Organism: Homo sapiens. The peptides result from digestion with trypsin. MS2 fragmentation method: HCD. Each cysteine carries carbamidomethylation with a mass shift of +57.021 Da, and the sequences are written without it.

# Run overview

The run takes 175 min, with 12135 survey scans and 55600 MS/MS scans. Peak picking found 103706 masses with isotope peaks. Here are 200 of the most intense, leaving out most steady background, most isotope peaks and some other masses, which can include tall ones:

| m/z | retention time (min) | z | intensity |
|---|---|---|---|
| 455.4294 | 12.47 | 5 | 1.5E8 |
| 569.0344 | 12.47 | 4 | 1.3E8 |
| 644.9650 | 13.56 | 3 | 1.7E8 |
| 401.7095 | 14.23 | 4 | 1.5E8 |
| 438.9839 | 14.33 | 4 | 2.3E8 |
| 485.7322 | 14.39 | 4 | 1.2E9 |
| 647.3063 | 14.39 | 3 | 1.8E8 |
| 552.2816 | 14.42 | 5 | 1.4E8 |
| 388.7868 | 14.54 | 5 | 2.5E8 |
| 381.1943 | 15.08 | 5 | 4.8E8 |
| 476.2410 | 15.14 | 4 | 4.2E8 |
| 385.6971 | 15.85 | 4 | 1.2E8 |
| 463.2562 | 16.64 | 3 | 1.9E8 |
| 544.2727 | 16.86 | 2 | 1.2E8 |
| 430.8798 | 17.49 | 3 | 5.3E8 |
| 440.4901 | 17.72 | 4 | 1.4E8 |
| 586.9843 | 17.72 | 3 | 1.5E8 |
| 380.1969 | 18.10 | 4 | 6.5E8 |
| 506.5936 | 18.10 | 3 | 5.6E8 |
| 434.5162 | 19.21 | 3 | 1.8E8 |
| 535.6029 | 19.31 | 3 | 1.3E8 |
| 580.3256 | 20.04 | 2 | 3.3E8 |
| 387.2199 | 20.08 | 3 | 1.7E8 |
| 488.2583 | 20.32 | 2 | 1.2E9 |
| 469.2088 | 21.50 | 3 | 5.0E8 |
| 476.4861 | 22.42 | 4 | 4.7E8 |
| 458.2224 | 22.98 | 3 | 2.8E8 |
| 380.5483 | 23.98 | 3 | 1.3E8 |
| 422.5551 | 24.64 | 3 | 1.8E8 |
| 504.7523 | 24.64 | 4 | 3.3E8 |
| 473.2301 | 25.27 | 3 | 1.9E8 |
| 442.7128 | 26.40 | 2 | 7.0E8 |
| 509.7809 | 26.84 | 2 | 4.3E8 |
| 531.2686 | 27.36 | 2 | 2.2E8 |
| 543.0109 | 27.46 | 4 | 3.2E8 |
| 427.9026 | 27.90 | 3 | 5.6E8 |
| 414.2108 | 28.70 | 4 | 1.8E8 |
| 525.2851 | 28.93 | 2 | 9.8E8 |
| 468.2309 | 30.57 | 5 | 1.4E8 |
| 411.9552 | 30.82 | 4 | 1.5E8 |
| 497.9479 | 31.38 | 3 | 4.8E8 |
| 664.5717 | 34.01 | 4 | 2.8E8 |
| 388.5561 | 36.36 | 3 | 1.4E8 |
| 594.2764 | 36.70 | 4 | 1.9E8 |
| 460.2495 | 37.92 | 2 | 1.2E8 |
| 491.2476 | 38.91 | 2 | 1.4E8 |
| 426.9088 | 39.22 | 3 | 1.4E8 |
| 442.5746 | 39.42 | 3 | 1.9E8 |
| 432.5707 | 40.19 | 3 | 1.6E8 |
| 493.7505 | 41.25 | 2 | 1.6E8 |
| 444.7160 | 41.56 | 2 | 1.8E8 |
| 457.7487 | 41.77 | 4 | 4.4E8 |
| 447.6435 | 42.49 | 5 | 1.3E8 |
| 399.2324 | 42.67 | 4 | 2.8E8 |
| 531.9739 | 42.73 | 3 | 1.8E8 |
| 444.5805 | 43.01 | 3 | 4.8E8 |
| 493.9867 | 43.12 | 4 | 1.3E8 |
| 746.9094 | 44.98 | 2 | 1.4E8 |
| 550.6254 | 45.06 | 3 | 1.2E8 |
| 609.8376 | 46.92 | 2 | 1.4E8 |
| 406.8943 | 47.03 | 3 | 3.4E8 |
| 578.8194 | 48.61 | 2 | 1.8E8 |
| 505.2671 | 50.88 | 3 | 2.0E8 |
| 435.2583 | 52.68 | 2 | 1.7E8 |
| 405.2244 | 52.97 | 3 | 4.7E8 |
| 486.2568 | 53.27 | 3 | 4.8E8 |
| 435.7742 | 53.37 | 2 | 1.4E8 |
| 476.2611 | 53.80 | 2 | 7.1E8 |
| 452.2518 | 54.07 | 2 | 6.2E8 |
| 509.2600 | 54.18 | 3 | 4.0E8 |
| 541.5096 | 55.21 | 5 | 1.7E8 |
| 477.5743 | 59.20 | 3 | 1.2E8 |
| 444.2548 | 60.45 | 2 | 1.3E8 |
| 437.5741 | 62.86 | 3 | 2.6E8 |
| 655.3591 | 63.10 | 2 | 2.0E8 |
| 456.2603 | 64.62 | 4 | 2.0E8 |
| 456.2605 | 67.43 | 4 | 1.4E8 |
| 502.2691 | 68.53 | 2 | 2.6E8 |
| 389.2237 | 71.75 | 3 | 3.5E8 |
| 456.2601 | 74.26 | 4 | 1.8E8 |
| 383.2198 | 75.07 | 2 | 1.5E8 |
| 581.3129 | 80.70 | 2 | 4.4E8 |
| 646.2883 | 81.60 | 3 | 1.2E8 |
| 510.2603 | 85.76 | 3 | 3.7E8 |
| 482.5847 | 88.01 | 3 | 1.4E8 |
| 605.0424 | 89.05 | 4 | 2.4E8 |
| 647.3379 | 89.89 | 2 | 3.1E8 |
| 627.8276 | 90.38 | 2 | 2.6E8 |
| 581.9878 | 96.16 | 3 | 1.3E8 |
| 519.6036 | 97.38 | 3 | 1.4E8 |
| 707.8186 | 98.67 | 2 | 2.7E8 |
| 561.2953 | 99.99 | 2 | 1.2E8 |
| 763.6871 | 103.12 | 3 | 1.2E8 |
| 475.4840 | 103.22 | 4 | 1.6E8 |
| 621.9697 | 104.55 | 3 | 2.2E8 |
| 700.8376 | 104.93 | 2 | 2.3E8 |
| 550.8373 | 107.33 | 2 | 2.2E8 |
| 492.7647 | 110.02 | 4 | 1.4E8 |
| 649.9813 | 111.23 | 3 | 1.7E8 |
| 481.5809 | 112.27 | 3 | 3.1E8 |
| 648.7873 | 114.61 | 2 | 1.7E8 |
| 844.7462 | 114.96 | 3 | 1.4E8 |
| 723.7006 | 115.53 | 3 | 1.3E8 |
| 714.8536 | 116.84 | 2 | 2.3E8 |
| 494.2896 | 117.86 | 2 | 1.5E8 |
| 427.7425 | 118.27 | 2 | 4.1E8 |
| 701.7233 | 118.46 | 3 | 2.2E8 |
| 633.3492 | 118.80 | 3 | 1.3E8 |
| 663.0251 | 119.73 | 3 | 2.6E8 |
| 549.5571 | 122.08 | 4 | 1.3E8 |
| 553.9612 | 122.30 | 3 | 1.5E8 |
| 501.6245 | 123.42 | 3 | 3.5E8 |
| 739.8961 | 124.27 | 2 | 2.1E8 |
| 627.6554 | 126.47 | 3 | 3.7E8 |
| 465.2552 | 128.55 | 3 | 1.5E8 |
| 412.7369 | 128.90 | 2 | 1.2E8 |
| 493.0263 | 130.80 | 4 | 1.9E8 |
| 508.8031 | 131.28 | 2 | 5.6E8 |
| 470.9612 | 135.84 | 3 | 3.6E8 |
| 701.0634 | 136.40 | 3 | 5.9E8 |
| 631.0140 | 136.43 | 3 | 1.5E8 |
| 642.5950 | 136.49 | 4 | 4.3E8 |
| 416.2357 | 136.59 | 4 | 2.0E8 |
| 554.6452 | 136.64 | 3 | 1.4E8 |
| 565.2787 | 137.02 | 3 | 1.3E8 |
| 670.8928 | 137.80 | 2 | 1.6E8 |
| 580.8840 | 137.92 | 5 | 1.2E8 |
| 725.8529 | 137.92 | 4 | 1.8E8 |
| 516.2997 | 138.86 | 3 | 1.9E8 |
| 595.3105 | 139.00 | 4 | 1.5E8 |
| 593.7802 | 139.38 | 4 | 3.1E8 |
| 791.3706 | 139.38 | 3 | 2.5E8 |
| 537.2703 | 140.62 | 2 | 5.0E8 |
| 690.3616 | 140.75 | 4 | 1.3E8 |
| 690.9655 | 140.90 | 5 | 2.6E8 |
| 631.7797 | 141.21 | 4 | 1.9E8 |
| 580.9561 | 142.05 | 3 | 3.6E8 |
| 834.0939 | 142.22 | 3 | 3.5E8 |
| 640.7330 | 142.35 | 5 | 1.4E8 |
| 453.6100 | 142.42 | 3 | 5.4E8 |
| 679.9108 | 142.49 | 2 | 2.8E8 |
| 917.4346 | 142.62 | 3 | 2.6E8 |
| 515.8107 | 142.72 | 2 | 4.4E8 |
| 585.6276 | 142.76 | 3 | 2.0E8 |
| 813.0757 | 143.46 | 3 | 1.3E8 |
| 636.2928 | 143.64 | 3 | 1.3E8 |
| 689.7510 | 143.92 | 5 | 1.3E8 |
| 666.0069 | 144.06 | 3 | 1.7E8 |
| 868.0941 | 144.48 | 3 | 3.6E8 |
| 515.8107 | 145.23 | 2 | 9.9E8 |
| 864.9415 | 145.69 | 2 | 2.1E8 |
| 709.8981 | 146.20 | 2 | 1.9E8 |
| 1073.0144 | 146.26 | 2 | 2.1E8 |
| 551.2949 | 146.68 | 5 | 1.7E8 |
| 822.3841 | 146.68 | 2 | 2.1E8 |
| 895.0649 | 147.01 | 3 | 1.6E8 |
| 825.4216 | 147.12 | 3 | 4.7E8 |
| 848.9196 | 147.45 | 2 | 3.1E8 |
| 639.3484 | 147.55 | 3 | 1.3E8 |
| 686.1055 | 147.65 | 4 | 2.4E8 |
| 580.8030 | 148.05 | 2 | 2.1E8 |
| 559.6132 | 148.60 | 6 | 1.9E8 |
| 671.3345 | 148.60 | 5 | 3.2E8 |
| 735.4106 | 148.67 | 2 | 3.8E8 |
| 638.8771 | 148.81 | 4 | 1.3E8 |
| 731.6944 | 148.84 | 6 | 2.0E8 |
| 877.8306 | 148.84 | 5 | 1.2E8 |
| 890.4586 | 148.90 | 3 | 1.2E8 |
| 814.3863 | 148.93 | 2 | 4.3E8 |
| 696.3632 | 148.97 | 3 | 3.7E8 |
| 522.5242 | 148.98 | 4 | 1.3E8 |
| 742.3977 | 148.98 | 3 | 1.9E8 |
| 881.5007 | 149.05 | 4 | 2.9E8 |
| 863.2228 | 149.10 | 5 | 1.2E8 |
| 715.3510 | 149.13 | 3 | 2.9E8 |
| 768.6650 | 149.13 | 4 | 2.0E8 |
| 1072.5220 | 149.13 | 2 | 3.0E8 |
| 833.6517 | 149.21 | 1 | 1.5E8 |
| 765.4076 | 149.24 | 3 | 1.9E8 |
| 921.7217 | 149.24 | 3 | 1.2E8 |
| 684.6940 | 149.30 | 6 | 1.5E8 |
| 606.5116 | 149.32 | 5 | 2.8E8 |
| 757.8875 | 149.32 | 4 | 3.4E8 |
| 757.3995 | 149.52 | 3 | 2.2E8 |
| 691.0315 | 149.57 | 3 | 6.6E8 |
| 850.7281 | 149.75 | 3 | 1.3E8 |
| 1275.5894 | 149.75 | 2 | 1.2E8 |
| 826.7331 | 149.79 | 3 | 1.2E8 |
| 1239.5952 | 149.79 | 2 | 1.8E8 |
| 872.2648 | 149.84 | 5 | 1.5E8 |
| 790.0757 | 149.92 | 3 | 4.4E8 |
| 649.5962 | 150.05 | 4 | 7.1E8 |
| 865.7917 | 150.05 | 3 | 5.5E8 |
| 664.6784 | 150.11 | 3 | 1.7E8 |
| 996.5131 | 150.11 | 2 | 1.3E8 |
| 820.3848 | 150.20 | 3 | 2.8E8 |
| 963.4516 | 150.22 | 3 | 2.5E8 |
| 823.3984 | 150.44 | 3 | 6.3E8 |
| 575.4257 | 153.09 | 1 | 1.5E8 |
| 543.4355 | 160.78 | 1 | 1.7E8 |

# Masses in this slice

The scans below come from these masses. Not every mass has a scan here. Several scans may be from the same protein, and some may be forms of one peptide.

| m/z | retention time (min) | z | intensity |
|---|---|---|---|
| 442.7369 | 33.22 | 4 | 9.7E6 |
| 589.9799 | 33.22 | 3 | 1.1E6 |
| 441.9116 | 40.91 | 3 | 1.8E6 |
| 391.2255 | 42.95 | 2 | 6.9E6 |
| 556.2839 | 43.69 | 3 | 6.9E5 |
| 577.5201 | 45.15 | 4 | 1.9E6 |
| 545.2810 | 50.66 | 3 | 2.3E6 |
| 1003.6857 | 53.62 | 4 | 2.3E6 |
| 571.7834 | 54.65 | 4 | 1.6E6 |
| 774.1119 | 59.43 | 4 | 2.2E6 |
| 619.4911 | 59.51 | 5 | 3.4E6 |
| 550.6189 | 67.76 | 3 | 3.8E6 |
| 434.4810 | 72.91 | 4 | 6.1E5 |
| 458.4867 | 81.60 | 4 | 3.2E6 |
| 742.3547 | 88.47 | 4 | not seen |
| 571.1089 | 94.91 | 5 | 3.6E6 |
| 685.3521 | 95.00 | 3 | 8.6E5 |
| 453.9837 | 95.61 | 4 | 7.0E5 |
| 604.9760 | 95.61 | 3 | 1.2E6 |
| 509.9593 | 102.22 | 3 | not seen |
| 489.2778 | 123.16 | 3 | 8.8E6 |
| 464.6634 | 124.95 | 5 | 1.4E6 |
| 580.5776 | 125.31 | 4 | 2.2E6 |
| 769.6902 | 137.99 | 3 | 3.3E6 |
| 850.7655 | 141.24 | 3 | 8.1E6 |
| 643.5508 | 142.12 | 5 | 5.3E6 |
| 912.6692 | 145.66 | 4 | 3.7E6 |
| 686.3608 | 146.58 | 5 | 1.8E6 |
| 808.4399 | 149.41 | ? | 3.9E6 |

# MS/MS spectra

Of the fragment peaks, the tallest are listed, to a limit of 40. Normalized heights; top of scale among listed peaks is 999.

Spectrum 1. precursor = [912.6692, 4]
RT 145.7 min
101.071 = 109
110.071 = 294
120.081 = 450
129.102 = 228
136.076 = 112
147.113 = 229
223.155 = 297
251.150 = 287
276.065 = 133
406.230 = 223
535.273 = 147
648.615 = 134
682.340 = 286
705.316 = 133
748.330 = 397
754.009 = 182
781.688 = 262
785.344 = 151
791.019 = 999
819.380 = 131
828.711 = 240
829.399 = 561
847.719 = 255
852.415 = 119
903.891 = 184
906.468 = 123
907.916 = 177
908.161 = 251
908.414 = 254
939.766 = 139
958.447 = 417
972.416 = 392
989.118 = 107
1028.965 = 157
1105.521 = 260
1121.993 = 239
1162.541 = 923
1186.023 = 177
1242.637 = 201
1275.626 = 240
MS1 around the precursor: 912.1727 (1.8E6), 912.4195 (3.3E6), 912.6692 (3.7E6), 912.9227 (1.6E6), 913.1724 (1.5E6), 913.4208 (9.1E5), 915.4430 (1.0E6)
Likeliest peptide: CDMEDERVISTERGQHLGEQLGFEFFETSAK picked at isotope +2
Match probability: 98%
Fragment matches: {"y1": 147.113, "y4": 406.230, "y5": 535.273, "y6": 682.340, "y8": 958.447, "y9": 1105.521, "y10": 1162.541, "y11": 1275.626, "b2": 276.065, "b15++": 903.891, "b16++": 972.416, "b16+++": 648.615, "b17++": 1028.965, "b18+++": 705.316, "b19++": 1121.993, "b19+++": 748.330, "b20++": 1186.023, "b20+++": 791.019, "b21+++": 828.711, "b22+++": 847.719, "y1-H2O": 129.102, "precursor-NH3++++": 907.916, "internal HL-CO": 223.155, "internal HL": 251.150, "immonium Q": 101.071, "immonium H": 110.071, "immonium F": 120.081, "precursor-NH3++++ 13C": 908.161, "precursor-NH3++++ 13C2": 908.414}

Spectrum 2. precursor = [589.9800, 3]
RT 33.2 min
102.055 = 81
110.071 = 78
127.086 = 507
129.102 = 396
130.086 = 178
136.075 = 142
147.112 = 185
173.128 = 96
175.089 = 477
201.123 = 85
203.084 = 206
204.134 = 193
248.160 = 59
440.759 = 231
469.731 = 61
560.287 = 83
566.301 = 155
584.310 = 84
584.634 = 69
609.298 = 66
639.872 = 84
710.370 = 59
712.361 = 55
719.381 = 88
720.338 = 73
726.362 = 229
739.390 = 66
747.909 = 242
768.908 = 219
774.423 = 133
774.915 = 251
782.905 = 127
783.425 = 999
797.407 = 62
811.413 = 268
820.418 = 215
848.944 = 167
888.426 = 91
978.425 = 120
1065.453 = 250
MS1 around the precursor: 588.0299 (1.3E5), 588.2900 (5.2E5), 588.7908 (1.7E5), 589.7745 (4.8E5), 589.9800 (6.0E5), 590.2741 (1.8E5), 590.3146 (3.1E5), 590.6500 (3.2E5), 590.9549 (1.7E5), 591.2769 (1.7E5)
Likeliest peptide: AMASELREHRAAQLGK
Match probability: 99%
Fragment matches: {"y1": 147.112, "y2": 204.134, "y8++": 440.759, "y11++": 639.872, "y13++": 747.909, "y14++": 783.425, "y15++": 848.944, "y15+++": 566.301, "b2": 203.084, "b8": 888.426, "b13++": 726.362, "b14++": 782.905, "b15++": 811.413, "y1-H2O": 129.102, "y1-NH3": 130.086, "y13-NH3++": 739.390, "y14-H2O++": 774.423, "y14-NH3++": 774.915, "a2": 175.089, "precursor-NH3+++": 584.310, "immonium E": 102.055, "immonium H": 110.071}

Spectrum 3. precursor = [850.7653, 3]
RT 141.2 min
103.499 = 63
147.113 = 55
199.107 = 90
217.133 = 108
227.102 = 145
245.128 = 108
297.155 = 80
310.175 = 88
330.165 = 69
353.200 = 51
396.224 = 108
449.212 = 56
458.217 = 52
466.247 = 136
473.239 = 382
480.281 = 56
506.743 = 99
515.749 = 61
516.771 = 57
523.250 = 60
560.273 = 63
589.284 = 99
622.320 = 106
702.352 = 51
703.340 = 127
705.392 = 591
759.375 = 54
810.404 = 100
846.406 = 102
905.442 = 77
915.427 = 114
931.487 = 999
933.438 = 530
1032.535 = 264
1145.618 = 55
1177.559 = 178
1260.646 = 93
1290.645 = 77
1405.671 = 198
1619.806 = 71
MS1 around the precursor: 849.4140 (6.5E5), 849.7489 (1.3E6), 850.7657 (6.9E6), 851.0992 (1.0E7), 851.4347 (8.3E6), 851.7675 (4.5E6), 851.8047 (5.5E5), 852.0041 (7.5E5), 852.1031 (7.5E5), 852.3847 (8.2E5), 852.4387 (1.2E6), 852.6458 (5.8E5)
Likeliest peptide: RISGGSGSGSSPFLDLTPEPGAAVYK
Match probability: 99%
Fragment matches: {"y1": 147.113, "y2": 310.175, "y4": 480.281, "y7": 705.392, "y7++": 353.200, "y9": 931.487, "y9++": 466.247, "y10": 1032.535, "y10++": 516.771, "y11": 1145.618, "y12": 1260.646, "b8": 702.352, "b9": 759.375, "b10": 846.406, "b11": 933.438, "b12++": 515.749, "b13": 1177.559, "b13++": 589.284, "b14": 1290.645, "b15": 1405.671, "b15++": 703.340, "b17": 1619.806, "b17++": 810.404, "y12-NH3++": 622.320, "b11-H2O": 915.427, "b11-H2O++": 458.217, "b12-H2O++": 506.743, "a11": 905.442, "internal TP": 199.107, "internal PF-CO": 217.133, "internal PE": 227.102, "internal PF": 245.128, "internal PGAA": 297.155, "internal DLT": 330.165, "internal PGAAV": 396.224, "internal PFLD": 473.239, "internal PEPGAA": 523.250}

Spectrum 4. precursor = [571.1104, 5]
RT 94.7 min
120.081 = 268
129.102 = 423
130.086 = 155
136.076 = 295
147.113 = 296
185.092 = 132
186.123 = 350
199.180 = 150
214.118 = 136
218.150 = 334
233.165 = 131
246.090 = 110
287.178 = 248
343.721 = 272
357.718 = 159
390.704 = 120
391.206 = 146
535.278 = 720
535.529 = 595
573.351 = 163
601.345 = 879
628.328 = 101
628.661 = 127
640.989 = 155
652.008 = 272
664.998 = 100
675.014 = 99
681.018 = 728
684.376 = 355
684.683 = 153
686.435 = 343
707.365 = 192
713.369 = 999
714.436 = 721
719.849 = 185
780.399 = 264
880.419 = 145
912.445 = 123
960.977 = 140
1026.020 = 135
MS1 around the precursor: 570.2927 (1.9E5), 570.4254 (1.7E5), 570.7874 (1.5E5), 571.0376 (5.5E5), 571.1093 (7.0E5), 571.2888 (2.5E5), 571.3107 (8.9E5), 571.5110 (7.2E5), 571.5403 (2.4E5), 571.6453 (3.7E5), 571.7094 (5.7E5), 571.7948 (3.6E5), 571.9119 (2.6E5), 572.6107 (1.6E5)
Likeliest peptide: FSRPLLPSAATRLSQEEQVRTHEAK
Match probability: 90%
Fragment matches: {"y1": 147.113, "y2": 218.150, "y16+++": 628.328, "y17+++": 652.008, "y18+++": 681.018, "y19+++": 713.369, "b3": 391.206, "b5": 601.345, "b6++": 357.718, "y1-H2O": 129.102, "y1-NH3": 130.086, "a5": 573.351, "internal PS": 185.092, "immonium F": 120.081, "y16+++ 13C": 628.661}

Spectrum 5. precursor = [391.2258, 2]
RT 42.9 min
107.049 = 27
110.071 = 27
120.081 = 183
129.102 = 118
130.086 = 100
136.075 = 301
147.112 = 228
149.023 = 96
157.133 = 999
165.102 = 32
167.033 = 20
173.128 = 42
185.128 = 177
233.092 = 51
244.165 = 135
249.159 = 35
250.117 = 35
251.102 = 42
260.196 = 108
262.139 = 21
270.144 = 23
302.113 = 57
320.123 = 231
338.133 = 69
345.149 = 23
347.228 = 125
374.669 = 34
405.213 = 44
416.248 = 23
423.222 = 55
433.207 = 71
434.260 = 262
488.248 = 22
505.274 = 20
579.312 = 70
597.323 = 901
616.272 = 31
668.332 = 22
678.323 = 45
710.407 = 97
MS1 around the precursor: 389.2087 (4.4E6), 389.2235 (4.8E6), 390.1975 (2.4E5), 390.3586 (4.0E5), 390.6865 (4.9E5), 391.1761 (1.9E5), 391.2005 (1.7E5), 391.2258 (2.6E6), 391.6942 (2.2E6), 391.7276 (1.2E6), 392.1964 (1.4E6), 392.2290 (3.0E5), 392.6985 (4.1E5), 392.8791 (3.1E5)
Likeliest peptide: ALYSSIK
Match probability: 95%
Fragment matches: {"y1": 147.112, "y2": 260.196, "y3": 347.228, "y4": 434.260, "y5": 597.323, "y6": 710.407, "b2": 185.128, "y1-H2O": 129.102, "y1-NH3": 130.086, "y4-H2O": 416.248, "y5-H2O": 579.312, "a2": 157.133, "internal YS-H2O": 233.092, "internal YS": 251.102, "internal YSS-H2O": 320.123, "internal YSS": 338.133, "immonium Y": 136.075}

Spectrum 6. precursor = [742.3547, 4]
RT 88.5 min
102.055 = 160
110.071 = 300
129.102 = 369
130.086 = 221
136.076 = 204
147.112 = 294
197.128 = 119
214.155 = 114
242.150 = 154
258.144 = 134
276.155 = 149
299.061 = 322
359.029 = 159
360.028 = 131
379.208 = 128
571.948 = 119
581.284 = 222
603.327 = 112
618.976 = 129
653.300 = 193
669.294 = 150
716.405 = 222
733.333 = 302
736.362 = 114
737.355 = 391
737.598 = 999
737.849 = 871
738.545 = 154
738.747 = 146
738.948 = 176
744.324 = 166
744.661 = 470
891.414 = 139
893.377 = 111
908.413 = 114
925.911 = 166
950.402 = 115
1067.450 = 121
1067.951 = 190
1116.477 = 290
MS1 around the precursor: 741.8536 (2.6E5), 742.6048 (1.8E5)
Likeliest peptide: QLLHQLPPHDNEVRYCNSLDEEEK picked at isotope +3
Match probability: 35%
Not ruled out: QLLHQLPPHDNEVRYCN[+0.9840]SLDEEEK picked at isotope +2 [25%]; QLLHQLPPHDN[+0.9840]EVRYCNSLDEEEK picked at isotope +2 [25%]; anything else [15%]
Either deamidation, or the instrument picked a heavier isotope.
Fragment matches (first sequence): {"y1": 147.112, "y2": 276.155, "y15++": 950.402, "y17++": 1067.450, "y18+++": 744.324, "b2": 242.150, "y1-H2O": 129.102, "y1-NH3": 130.086, "y2-H2O": 258.144, "b5-NH3": 603.327, "b6-NH3": 716.405, "a2": 214.155, "internal LHQ": 379.208, "immonium E": 102.055, "immonium H": 110.071, "immonium Y": 136.076, "y18+++ 13C": 744.661, "y17++ 13C": 1067.951}

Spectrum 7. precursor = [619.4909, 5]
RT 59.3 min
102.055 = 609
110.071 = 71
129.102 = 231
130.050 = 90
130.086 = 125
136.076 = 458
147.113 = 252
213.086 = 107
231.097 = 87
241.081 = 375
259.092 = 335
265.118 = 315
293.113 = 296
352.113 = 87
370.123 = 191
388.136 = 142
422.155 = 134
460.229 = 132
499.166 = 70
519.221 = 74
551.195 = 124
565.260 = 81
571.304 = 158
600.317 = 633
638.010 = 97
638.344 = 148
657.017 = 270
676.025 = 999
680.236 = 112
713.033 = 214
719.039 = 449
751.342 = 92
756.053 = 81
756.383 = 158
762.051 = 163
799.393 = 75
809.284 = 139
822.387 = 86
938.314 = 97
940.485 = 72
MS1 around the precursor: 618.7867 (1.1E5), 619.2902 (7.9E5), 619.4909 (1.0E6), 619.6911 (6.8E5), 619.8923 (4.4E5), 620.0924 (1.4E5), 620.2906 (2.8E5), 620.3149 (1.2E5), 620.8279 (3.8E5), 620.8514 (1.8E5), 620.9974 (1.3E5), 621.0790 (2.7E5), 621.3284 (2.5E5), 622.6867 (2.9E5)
Likeliest peptide: YEEEEEEEGGLSTQQCRTRHPISSLK picked at isotope +1
Match probability: 90%
Fragment matches: {"y1": 147.113, "y14+++": 571.304, "y15+++": 600.317, "y16+++": 638.010, "y17+++": 657.017, "y18+++": 676.025, "y19+++": 719.039, "y20+++": 762.051, "b2": 293.113, "b3": 422.155, "b4": 551.195, "b5": 680.236, "b6": 809.284, "y1-H2O": 129.102, "y1-NH3": 130.086, "a2": 265.118, "internal EE-CO": 231.097, "internal EE-H2O": 241.081, "internal EE": 259.092, "internal EEE-H2O": 370.123, "internal EEE": 388.136, "immonium E": 102.055, "immonium H": 110.071, "immonium Y": 136.076, "y16+++ 13C": 638.344}

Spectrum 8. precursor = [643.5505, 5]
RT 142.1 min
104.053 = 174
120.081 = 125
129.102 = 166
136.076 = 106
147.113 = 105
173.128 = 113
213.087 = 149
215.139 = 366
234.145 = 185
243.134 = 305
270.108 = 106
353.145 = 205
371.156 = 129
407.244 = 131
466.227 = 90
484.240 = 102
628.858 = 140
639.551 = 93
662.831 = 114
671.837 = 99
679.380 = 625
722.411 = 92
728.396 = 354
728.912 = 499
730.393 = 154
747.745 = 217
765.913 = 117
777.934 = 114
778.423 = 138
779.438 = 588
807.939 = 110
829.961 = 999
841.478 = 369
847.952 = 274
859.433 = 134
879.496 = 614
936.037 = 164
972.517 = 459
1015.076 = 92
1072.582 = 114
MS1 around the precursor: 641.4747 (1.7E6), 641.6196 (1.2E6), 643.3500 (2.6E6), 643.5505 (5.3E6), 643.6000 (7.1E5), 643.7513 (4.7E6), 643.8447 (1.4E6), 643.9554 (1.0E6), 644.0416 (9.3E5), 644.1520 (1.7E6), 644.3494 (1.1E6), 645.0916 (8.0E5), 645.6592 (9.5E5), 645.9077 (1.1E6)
Likeliest peptide: IELDRTIMPDGTIVTTVTTVQSRPRIDGK picked at isotope +1
Match probability: 99%
Fragment matches: {"y1": 147.113, "y11++": 628.858, "y12++": 679.380, "y13++": 728.912, "y14++": 779.438, "y15++": 829.961, "y16++": 879.496, "y17++": 936.037, "y19++": 1015.076, "y20++": 1072.582, "y21+++": 747.745, "b2": 243.134, "b6": 728.396, "b7": 841.478, "b8": 972.517, "b12++": 671.837, "y1-H2O": 129.102, "b12-H2O++": 662.831, "a2": 215.139, "internal PD": 213.087, "internal PDG": 270.108, "internal PDGT": 371.156, "internal PDGTI": 484.240, "immonium M": 104.053}

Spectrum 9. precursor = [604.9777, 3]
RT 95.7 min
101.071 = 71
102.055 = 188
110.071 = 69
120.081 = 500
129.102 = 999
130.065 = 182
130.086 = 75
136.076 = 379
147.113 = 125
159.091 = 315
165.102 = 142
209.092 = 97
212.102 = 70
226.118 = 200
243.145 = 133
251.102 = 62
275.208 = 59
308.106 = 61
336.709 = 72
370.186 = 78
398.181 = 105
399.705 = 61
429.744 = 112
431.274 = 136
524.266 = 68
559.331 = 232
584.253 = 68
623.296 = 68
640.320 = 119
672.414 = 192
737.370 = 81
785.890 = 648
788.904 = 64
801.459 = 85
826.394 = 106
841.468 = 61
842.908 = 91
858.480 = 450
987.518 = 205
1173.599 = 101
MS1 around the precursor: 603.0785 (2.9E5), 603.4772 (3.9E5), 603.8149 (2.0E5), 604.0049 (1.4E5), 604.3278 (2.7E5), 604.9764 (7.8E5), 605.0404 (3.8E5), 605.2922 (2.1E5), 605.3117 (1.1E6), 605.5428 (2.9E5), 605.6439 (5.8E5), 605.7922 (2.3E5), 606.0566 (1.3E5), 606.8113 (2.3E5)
Likeliest peptide: KNPGGWWEGELQARGK
Match probability: 99%
Fragment matches: {"y1": 147.113, "y4": 431.274, "y5": 559.331, "y6": 672.414, "y6++": 336.709, "y7": 801.459, "y8": 858.480, "y8++": 429.744, "y9": 987.518, "y10": 1173.599, "y13++": 737.370, "y14++": 785.890, "y14+++": 524.266, "y15++": 842.908, "b2": 243.145, "b6": 640.320, "b7": 826.394, "y1-H2O": 129.102, "y1-NH3": 130.086, "b2-NH3": 226.118, "b6-NH3": 623.296, "internal NP": 212.102, "internal PGGW": 398.181, "immonium Q": 101.071, "immonium E": 102.055, "immonium W": 159.091}

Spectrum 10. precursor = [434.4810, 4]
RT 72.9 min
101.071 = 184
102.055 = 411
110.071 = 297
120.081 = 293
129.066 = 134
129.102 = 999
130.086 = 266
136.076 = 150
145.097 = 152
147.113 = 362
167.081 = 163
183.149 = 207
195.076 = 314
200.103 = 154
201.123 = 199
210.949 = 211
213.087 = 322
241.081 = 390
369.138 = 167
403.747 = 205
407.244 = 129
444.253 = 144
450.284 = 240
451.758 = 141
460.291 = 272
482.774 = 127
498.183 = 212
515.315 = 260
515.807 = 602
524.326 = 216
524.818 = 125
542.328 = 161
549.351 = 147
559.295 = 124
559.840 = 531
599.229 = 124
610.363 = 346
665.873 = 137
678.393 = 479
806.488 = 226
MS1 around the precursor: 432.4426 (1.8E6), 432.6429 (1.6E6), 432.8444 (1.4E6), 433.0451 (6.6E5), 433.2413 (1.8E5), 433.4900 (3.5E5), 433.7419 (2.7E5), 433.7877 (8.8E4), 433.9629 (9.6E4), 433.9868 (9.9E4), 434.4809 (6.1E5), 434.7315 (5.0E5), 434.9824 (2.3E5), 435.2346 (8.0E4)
Likeliest peptide: QEEETAQLKEVFRK
Match probability: 99%
Fragment matches: {"y1": 147.113, "y3": 450.284, "y4": 549.351, "y5": 678.393, "y6": 806.488, "y6++": 403.747, "y7++": 460.291, "y8++": 524.326, "y9++": 559.840, "y10++": 610.363, "y10+++": 407.244, "y1-H2O": 129.102, "y1-NH3": 130.086, "y8-H2O++": 515.315, "y8-NH3++": 515.807, "y11-H2O++": 665.873, "b2-NH3": 241.081, "b3-H2O": 369.138, "b4-H2O": 498.183, "b5-H2O": 599.229, "a1": 101.071, "internal AQ": 200.103, "immonium E": 102.055, "immonium F": 120.081}

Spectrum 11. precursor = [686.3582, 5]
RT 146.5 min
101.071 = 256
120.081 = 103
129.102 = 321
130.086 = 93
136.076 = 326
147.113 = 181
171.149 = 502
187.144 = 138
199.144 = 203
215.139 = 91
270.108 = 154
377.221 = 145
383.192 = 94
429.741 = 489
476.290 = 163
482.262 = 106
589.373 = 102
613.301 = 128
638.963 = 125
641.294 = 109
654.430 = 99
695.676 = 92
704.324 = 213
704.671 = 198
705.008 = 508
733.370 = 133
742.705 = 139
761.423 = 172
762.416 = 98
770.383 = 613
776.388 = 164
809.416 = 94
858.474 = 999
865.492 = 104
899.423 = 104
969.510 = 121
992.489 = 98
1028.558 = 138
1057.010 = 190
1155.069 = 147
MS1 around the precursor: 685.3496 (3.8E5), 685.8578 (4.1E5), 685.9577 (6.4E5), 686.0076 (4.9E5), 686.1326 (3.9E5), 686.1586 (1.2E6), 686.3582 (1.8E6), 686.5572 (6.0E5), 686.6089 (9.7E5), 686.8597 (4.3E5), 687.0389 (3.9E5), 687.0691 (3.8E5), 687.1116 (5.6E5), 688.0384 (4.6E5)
Likeliest peptide: VVYYRALYPFESRSHDEITIQPGDIVMVK picked at isotope +2
Match probability: 95%
Fragment matches: {"y1": 147.113, "y3": 377.221, "y4": 476.290, "y5": 589.373, "y7": 761.423, "y8": 858.474, "y8++": 429.741, "y17++": 969.510, "b2": 199.144, "b7": 865.492, "b8": 1028.558, "b16++": 992.489, "b17++": 1057.010, "b17+++": 705.008, "b18+++": 742.705, "b19+++": 776.388, "y1-H2O": 129.102, "y1-NH3": 130.086, "b19-H2O++": 1155.069, "a2": 171.149, "internal IT-CO": 187.144, "internal IT": 215.139, "internal PGD": 270.108, "internal PGDI": 383.192, "internal PGDIV": 482.262, "internal PGDIVM": 613.301, "immonium Q": 101.071, "immonium F": 120.081, "immonium Y": 136.076}

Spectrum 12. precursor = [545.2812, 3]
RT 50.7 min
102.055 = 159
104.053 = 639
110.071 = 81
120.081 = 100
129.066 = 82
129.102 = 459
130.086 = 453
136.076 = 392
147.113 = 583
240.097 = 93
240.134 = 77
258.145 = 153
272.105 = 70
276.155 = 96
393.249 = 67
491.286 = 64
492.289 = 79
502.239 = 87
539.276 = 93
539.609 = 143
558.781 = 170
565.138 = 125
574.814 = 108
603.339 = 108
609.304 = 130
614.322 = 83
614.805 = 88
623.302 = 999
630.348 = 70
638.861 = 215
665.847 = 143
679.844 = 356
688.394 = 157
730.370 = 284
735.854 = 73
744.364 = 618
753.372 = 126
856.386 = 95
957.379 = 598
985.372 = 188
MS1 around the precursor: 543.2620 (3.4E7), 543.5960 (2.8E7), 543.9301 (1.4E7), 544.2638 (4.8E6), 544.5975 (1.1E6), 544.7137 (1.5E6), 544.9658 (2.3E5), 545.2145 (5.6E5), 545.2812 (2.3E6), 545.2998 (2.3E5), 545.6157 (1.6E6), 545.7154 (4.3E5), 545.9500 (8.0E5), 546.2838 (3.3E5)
Likeliest peptide: RENFERGNLELEK
Match probability: 90%
Fragment matches: {"y1": 147.113, "y2": 276.155, "b8++": 502.239, "b9++": 558.781, "b10++": 623.302, "b11++": 679.844, "b12++": 744.364, "y1-H2O": 129.102, "y1-NH3": 130.086, "y2-H2O": 258.145, "y11-H2O++": 665.847, "b12-NH3++": 735.854, "precursor-H2O+++": 539.276, "precursor-NH3+++": 539.609, "immonium E": 102.055, "immonium F": 120.081}

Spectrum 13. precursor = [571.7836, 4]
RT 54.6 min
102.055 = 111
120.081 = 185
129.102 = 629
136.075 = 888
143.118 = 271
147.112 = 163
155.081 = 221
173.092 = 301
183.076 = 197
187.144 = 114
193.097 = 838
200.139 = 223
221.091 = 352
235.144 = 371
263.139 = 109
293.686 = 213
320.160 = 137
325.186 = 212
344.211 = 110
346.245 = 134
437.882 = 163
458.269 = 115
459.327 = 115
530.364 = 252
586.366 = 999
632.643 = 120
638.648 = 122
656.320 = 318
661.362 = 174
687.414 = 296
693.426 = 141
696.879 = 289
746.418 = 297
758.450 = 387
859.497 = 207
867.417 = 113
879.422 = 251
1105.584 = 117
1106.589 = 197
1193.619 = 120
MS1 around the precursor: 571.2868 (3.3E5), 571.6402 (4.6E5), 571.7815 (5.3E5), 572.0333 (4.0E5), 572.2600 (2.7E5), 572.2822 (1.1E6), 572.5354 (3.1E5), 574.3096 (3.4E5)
Likeliest peptide: EAGLSQSHDDLSNATATPSVRK
Match probability: 90%
Fragment matches: {"y1": 147.112, "y5": 586.366, "y5++": 293.686, "y6": 687.414, "y6++": 344.211, "y7": 758.450, "y8": 859.497, "y18+++": 638.648, "y1-H2O": 129.102, "b2-H2O": 183.076, "a1": 102.055, "a2": 173.092}
Looks chimeric with: GYVAKSPDEAYAIAKK, 3+, precursor 570.97. Ions: b2 221.091, b3 320.160, y3 346.245, y4 459.327, y5 530.364, y6 693.426, y10 1105.584

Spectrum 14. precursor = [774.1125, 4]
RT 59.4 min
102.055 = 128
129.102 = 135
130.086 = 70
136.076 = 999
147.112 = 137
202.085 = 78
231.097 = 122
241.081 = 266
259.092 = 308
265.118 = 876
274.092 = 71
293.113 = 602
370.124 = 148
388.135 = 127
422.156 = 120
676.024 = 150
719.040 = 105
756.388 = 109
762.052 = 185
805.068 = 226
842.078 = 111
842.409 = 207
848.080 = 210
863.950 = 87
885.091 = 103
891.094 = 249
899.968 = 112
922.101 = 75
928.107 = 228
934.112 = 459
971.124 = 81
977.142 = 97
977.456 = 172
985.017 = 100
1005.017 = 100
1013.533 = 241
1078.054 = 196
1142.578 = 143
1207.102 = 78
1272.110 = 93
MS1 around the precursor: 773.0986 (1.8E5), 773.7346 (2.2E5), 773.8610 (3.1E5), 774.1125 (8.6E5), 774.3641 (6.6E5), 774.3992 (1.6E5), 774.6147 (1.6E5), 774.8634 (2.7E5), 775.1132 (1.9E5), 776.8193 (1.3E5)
Likeliest peptide: YEEEEEEEGGLSTQQCRTRHPISSLK picked at isotope +1
Match probability: 90%
Fragment matches: {"y1": 147.112, "y15++": 899.968, "y17++": 985.017, "y18++": 1013.533, "y18+++": 676.024, "y19++": 1078.054, "y19+++": 719.040, "y20++": 1142.578, "y20+++": 762.052, "y21++": 1207.102, "y21+++": 805.068, "y22+++": 848.080, "y23+++": 891.094, "y24+++": 934.112, "b2": 293.113, "b3": 422.156, "y1-H2O": 129.102, "y1-NH3": 130.086, "y18-NH3++": 1005.017, "a2": 265.118, "internal EE-CO": 231.097, "internal EE-H2O": 241.081, "internal EE": 259.092, "internal EEE-H2O": 370.124, "internal EEE": 388.135, "immonium E": 102.055, "immonium Y": 136.076}

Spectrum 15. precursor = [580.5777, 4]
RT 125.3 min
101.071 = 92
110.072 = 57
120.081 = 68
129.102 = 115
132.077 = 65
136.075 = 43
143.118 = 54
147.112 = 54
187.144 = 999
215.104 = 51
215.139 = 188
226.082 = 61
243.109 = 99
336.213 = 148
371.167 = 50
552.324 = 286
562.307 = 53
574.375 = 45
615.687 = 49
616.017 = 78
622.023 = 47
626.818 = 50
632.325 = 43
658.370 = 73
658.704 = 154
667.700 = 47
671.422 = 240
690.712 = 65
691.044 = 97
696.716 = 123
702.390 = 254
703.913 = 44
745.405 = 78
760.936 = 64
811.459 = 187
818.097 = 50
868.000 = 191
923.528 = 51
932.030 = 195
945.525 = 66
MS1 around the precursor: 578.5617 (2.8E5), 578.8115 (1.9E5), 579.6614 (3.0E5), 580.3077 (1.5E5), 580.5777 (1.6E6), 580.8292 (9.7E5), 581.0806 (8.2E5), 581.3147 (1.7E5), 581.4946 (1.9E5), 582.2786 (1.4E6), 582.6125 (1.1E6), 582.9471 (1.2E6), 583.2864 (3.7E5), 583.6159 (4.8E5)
Likeliest peptide: TLNQQLTNHIRESLPALRSK
Match probability: 90%
Fragment matches: {"y1": 147.112, "y6": 671.422, "y6++": 336.213, "y12++": 703.913, "y13++": 760.936, "y14++": 811.459, "y15++": 868.000, "y16++": 932.030, "y18+++": 702.390, "b2": 215.139, "y1-H2O": 129.102, "a2": 187.144, "internal NQ": 243.109, "internal NQQ": 371.167, "immonium Q": 101.071, "immonium H": 110.072}

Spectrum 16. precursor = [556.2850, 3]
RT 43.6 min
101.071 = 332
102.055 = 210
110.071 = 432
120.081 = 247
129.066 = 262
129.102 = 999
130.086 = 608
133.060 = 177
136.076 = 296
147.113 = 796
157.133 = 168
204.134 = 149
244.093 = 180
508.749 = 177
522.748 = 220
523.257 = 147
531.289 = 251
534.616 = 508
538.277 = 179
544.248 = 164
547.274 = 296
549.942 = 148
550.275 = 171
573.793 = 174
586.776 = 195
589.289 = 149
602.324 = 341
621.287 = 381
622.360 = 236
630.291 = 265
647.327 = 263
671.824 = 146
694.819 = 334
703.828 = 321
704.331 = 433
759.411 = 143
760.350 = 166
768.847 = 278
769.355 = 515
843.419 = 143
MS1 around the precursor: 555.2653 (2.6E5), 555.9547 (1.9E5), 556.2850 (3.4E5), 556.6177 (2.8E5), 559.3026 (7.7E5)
Likeliest peptide: RSSSLAM[+15.9949]TGHAGSFIK picked at isotope +1
Match probability: 99%
Fragment matches: {"y1": 147.113, "y3++": 204.134, "y6": 622.360, "y7": 759.411, "b5": 531.289, "b6": 602.324, "b10++": 522.748, "b12++": 586.776, "b13++": 630.291, "b14++": 703.828, "y1-H2O": 129.102, "y1-NH3": 130.086, "b13-H2O++": 621.287, "b14-H2O++": 694.819, "precursor-CH4SO+++": 534.616, "precursor-H2O+++": 549.942, "precursor-NH3+++": 550.275, "internal AG-CO": 101.071, "internal AG": 129.066, "immonium H": 110.071, "immonium F": 120.081, "b14++ 13C": 704.331}

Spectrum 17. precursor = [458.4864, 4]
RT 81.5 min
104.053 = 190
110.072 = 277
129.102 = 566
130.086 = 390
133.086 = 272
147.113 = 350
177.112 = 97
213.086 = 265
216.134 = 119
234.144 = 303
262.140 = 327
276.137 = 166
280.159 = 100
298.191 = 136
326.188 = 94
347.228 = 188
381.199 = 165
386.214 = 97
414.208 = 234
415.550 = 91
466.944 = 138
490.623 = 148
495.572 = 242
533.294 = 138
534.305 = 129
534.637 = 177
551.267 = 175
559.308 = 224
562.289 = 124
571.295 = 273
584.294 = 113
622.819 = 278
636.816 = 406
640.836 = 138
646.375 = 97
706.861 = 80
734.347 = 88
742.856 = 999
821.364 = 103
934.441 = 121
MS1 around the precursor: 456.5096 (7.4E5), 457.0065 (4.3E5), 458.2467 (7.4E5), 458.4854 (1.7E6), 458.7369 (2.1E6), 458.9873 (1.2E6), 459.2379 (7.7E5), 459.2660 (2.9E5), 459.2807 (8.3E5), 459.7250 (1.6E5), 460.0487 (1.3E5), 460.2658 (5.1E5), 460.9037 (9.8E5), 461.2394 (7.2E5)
Likeliest peptide: RQEHLSRFSMPDLSK
Match probability: 99%
Fragment matches: {"y1": 147.113, "y2": 234.144, "y3": 347.228, "y5": 559.308, "y5++": 280.159, "y10++": 584.294, "y11++": 640.836, "b3": 414.208, "b4": 551.267, "b4++": 276.137, "b9++": 571.295, "b9+++": 381.199, "b10++": 636.816, "b12++": 742.856, "b12+++": 495.572, "y1-H2O": 129.102, "y1-NH3": 130.086, "y2-H2O": 216.134, "a3": 386.214, "internal PD": 213.086, "immonium M": 104.053, "immonium H": 110.072}

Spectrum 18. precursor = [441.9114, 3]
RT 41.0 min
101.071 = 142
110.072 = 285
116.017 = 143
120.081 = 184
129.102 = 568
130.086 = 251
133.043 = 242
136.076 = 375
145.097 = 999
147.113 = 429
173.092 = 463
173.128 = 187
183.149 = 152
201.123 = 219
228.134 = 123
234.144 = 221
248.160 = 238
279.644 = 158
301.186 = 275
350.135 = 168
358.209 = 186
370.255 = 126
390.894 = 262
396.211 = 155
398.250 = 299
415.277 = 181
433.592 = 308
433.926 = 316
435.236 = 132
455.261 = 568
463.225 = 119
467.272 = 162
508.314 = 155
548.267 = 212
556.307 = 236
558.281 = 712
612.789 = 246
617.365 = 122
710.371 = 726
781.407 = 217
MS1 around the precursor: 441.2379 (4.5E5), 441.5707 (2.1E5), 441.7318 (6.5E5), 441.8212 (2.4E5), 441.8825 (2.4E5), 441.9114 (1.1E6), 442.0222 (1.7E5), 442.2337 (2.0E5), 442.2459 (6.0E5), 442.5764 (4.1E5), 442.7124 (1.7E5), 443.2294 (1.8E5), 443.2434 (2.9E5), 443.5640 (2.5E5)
Likeliest peptide: RQLCPLTPGPGK
Match probability: 99%
Fragment matches: {"y1": 147.113, "y3": 301.186, "y4": 358.209, "y5": 455.261, "y5++": 228.134, "y6": 556.307, "b3": 398.250, "b4": 558.281, "b4++": 279.644, "b7++": 435.236, "y1-H2O": 129.102, "y1-NH3": 130.086, "a3": 370.255, "immonium Q": 101.071, "immonium C(cam)": 133.043}

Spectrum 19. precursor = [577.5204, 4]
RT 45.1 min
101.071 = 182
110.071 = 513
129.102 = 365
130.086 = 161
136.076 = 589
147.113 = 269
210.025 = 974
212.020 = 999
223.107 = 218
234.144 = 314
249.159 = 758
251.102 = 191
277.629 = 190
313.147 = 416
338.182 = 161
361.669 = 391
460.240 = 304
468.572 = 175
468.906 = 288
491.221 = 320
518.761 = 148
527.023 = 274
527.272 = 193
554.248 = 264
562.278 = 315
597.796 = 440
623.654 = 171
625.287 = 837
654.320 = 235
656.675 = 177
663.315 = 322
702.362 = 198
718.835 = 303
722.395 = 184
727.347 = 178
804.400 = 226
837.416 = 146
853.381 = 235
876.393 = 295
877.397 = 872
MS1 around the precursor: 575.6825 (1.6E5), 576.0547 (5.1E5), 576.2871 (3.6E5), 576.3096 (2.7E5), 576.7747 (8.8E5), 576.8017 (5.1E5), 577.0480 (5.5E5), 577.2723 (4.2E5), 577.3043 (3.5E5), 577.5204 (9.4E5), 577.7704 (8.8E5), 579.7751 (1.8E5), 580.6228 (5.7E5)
Likeliest peptide: MRHEAPMQMASAQDARYGQK picked at isotope +1
Match probability: 99%
Fragment matches: {"y1": 147.113, "y6": 722.395, "y7": 837.416, "y9++": 518.761, "y10++": 562.278, "y11++": 597.796, "y12++": 663.315, "y13++": 727.347, "b4": 554.248, "b4++": 277.629, "b5": 625.287, "b5++": 313.147, "b7": 853.381, "b8++": 491.221, "y1-H2O": 129.102, "y1-NH3": 130.086, "y13-NH3++": 718.835, "immonium Q": 101.071, "immonium H": 110.071, "immonium Y": 136.076}

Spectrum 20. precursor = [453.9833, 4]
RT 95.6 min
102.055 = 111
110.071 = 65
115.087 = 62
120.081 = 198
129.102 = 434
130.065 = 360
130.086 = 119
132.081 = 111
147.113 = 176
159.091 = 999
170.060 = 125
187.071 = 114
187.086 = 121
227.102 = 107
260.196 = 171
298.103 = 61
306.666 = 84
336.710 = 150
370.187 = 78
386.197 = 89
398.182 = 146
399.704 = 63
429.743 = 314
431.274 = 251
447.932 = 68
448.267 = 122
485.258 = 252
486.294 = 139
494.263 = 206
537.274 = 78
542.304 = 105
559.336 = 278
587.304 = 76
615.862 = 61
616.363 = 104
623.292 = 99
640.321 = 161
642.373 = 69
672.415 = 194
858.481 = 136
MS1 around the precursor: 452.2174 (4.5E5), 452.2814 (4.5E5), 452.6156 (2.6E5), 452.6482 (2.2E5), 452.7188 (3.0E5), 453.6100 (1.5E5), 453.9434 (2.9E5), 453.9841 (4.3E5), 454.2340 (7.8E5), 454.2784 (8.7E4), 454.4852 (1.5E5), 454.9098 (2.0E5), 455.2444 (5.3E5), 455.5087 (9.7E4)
The same neutral mass as scan 9, at another charge and at about the same time. Recurring here: that scan's b6, y1, y4, y5, y6, y6++, y8 and y8++.
Likeliest peptide: KNPGGWWEGELQARGK
Match probability: 99%
Fragment matches: {"y1": 147.113, "y4": 431.274, "y5": 559.336, "y6": 672.415, "y6++": 336.710, "y8": 858.481, "y8++": 429.743, "y9++": 494.263, "y10++": 587.304, "b6": 640.321, "b14+++": 537.274, "y1-H2O": 129.102, "y1-NH3": 130.086, "y5-NH3": 542.304, "y9-H2O++": 485.258, "b6-NH3": 623.292, "internal EG": 187.071, "internal PGGW": 398.182, "immonium E": 102.055, "immonium W": 159.091}

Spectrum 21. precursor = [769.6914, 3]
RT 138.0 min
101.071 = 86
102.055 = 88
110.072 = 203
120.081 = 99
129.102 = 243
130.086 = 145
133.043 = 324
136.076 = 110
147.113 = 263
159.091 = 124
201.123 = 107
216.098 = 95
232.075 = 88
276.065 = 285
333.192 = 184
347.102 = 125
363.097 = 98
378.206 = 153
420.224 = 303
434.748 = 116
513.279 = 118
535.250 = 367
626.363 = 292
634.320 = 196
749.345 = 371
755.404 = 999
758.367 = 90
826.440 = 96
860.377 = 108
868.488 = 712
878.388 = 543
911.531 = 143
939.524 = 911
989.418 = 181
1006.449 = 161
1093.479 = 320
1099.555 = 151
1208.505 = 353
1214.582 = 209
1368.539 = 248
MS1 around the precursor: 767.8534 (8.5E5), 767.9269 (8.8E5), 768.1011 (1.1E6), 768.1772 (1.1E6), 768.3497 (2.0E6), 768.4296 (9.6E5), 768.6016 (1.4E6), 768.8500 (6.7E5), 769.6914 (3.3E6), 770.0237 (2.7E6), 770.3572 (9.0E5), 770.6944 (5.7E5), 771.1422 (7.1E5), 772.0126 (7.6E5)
Likeliest peptide: DLRQIELACDSQEDVDSWK
Match probability: 99%
Fragment matches: {"y1": 147.113, "y2": 333.192, "y3": 420.224, "y4": 535.250, "y5": 634.320, "y6": 749.345, "y7": 878.388, "y8": 1006.449, "y9": 1093.479, "y10": 1208.505, "y11": 1368.539, "b4": 513.279, "b5": 626.363, "b6": 755.404, "b6++": 378.206, "b7": 868.488, "b7++": 434.748, "b8": 939.524, "b9": 1099.555, "b10": 1214.582, "y1-H2O": 129.102, "y1-NH3": 130.086, "y7-H2O": 860.377, "y8-NH3": 989.418, "a2": 201.123, "a8": 911.531, "internal SQ": 216.098, "internal AC": 232.075, "internal CD": 276.065, "internal ACD": 347.102, "internal CDS": 363.097, "immonium Q": 101.071, "immonium E": 102.055, "immonium C(cam)": 133.043, "immonium W": 159.091}

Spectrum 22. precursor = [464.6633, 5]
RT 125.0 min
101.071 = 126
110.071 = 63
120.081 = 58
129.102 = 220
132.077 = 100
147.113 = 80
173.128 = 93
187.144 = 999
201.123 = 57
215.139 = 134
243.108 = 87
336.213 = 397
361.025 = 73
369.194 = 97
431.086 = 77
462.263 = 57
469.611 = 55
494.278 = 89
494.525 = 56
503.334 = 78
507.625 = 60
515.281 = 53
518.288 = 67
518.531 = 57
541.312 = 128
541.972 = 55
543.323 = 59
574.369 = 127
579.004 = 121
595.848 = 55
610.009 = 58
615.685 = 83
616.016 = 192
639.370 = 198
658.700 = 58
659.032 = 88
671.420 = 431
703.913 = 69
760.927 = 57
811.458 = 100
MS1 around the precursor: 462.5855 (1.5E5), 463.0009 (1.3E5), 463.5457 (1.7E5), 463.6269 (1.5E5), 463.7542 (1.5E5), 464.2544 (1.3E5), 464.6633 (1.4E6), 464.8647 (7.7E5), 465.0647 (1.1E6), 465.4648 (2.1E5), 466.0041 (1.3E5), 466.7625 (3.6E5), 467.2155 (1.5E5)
The same neutral mass as scan 15, in a different charge state and at about the same time. The peaks in common include scan 15's b2, y1, y6, y6++, y12++, y13++ and y14++.
Likeliest peptide: TLNQQLTNHIRESLPALRSK
Match probability: 90%
Fragment matches: {"y1": 147.113, "y4": 503.334, "y5": 574.369, "y6": 671.420, "y6++": 336.213, "y12++": 703.913, "y12+++": 469.611, "y13++": 760.927, "y13+++": 507.625, "y14++": 811.458, "y14+++": 541.312, "y15+++": 579.004, "b2": 215.139, "y1-H2O": 129.102, "a2": 187.144, "internal SL-CO": 173.128, "internal SL": 201.123, "internal NQ": 243.108, "immonium Q": 101.071, "immonium H": 110.071}

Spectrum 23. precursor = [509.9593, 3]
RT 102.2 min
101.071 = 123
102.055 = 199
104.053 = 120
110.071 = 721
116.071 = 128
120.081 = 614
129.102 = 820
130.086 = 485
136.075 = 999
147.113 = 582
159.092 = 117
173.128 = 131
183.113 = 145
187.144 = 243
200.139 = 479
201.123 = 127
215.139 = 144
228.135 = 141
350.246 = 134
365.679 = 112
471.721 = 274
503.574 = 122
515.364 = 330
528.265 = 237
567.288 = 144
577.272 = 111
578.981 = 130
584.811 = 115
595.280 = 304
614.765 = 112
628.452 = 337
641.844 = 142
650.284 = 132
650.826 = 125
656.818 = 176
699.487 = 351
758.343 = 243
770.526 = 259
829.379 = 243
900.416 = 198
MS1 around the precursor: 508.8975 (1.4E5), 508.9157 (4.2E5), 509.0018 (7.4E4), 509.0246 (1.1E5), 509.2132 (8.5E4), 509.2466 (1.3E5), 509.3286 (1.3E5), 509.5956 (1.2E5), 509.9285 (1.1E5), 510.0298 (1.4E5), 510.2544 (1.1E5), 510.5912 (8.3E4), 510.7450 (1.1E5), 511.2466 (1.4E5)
Likeliest peptide: SRYSTYAALLRVK
Match probability: 99%
Fragment matches: {"y1": 147.113, "y4": 515.364, "y5": 628.452, "y6": 699.487, "y6++": 350.246, "y7": 770.526, "b5": 595.280, "b6": 758.343, "b7": 829.379, "b8": 900.416, "b11++": 641.844, "y1-H2O": 129.102, "y1-NH3": 130.086, "b5-H2O": 577.272, "a5": 567.288, "immonium Y": 136.075}

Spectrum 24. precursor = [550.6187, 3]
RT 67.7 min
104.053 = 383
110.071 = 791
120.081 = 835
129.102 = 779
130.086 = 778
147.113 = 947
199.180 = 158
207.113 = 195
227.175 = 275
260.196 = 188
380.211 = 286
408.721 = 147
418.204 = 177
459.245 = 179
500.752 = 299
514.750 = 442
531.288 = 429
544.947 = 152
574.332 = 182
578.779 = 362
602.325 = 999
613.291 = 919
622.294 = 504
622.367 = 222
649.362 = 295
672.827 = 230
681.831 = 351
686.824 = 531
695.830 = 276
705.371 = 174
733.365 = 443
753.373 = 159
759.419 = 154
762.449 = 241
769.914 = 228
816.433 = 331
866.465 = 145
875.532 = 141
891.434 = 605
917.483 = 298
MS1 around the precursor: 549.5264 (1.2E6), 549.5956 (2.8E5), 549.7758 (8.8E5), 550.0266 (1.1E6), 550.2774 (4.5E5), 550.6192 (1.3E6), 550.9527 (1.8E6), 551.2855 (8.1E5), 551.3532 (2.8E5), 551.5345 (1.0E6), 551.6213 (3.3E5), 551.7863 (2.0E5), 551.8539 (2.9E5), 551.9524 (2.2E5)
Likeliest peptide: RSSSLAMTGHAGSFIK
Match probability: 99%
Fragment matches: {"y1": 147.113, "y2": 260.196, "y7": 759.419, "y7++": 380.211, "y8": 816.433, "y8++": 408.721, "y9": 917.483, "y9++": 459.245, "b4": 418.204, "b5": 531.288, "b6": 602.325, "b7": 733.365, "b9": 891.434, "b10++": 514.750, "b12++": 578.779, "b13++": 622.294, "b14++": 695.830, "y1-H2O": 129.102, "y1-NH3": 130.086, "b13-H2O++": 613.291, "b14-H2O++": 686.824, "a6": 574.332, "a7": 705.371, "precursor-NH3+++": 544.947, "immonium M": 104.053, "immonium H": 110.071, "immonium F": 120.081}

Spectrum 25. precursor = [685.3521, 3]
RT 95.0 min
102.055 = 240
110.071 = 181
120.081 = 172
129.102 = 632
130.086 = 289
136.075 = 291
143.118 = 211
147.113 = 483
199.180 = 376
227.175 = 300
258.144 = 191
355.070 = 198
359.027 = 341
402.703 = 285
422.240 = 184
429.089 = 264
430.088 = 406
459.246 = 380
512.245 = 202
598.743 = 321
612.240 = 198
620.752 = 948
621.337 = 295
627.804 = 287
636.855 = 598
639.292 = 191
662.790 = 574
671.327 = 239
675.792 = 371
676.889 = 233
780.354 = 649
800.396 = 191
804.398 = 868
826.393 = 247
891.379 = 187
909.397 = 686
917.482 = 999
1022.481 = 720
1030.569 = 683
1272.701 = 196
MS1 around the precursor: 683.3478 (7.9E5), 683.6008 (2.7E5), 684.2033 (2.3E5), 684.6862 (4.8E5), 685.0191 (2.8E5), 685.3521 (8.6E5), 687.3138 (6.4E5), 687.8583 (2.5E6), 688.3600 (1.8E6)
Likeliest peptide: LFTRGGSGGMGYPRLGGEGGK
Match probability: 35%
Not ruled out: anything else [65%]
Fragment matches: {"y1": 147.113, "b16++": 804.398, "y1-H2O": 129.102, "y1-NH3": 130.086, "immonium E": 102.055, "immonium F": 120.081, "immonium Y": 136.075}

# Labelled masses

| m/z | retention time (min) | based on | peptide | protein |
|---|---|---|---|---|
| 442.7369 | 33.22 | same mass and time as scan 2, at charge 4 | AMASELREHRAAQLGK | PSD |
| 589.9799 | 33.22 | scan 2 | AMASELREHRAAQLGK | PSD |
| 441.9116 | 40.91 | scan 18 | RQLCPLTPGPGK | C2CD2L |
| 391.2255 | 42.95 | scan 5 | ALYSSIK | PSD (or a close relative) |
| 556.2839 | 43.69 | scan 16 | RSSSLAM[+15.9949]TGHAGSFIK picked at isotope +1 | PRICKLE2 |
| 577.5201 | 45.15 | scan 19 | MRHEAPMQMASAQDARYGQK picked at isotope +1 | RAB3C |
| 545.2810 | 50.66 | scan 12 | RENFERGNLELEK | ITSN1 |
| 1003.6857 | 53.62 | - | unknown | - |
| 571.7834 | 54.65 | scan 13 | EAGLSQSHDDLSNATATPSVRK | C2CD2L |
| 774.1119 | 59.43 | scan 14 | YEEEEEEEGGLSTQQCRTRHPISSLK picked at isotope +1 | PRICKLE2 |
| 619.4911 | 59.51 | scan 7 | YEEEEEEEGGLSTQQCRTRHPISSLK picked at isotope +1 | PRICKLE2 |
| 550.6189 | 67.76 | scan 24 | RSSSLAMTGHAGSFIK | PRICKLE2 |
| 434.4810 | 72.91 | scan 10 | QEEETAQLKEVFRK | RABGAP1L |
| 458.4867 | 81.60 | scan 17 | RQEHLSRFSMPDLSK | PRICKLE2 |
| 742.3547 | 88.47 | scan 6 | QLLHQLPPHDNEVRYCNSLDEEEK picked at isotope +3 (uncertain) | PRICKLE2 |
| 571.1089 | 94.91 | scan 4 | FSRPLLPSAATRLSQEEQVRTHEAK | PSD |
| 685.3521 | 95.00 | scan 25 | LFTRGGSGGMGYPRLGGEGGK (only a guess) | - |
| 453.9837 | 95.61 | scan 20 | KNPGGWWEGELQARGK | ITSN1 |
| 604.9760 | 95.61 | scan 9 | KNPGGWWEGELQARGK | ITSN1 |
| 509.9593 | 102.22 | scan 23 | SRYSTYAALLRVK | PSD |
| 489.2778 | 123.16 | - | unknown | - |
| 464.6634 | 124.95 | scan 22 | TLNQQLTNHIRESLPALRSK | DNM2 |
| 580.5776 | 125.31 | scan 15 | TLNQQLTNHIRESLPALRSK | DNM2 |
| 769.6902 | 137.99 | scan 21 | DLRQIELACDSQEDVDSWK | DNM2 |
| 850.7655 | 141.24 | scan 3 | RISGGSGSGSSPFLDLTPEPGAAVYK | PSD |
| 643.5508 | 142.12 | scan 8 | IELDRTIMPDGTIVTTVTTVQSRPRIDGK picked at isotope +1 | C2CD2L |
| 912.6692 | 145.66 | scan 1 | CDMEDERVISTERGQHLGEQLGFEFFETSAK picked at isotope +2 | RAB3C |
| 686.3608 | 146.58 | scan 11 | VVYYRALYPFESRSHDEITIQPGDIVMVK picked at isotope +2 | ITSN1 |
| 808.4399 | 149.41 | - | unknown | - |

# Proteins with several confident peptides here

- Scans 1 and 19: 2 peptides of Ras-related protein Rab-3C (RAB3C, Q96E17). These scans cover residues 1-20 and 145-175 of its 227 residues.
- Scans 2, 3, 4, 5 and 23: 5 peptides of PH and SEC7 domain-containing protein 1 (PSD, A5PKW4). These scans cover residues 698-704, 734-759, 886-910, 913-928 and 950-962 of its 1024 residues. 1 of the peptides could also come from a close relative.
- Scans 6, 7, 14, 16, 17 and 24: 4 peptides of Prickle-like protein 2 (PRICKLE2, Q7Z3G6). These scans cover residues 75-98, 451-466, 503-528 and 563-577 of its 844 residues.
- Scans 8, 13 and 18: 3 peptides of Phospholipid transfer protein C2CD2L (C2CD2L, O14523). These scans cover residues 382-393, 433-461 and 656-677 of its 706 residues.
- Scans 9, 11, 12 and 20: 3 peptides of Intersectin-1 (ITSN1, Q15811). These scans cover residues 355-367, 742-770 and 1106-1121 of its 1721 residues.
- Scans 15, 21 and 22: 2 peptides of Dynamin-2 (DNM2, P50570). These scans cover residues 280-299 and 599-617 of its 870 residues.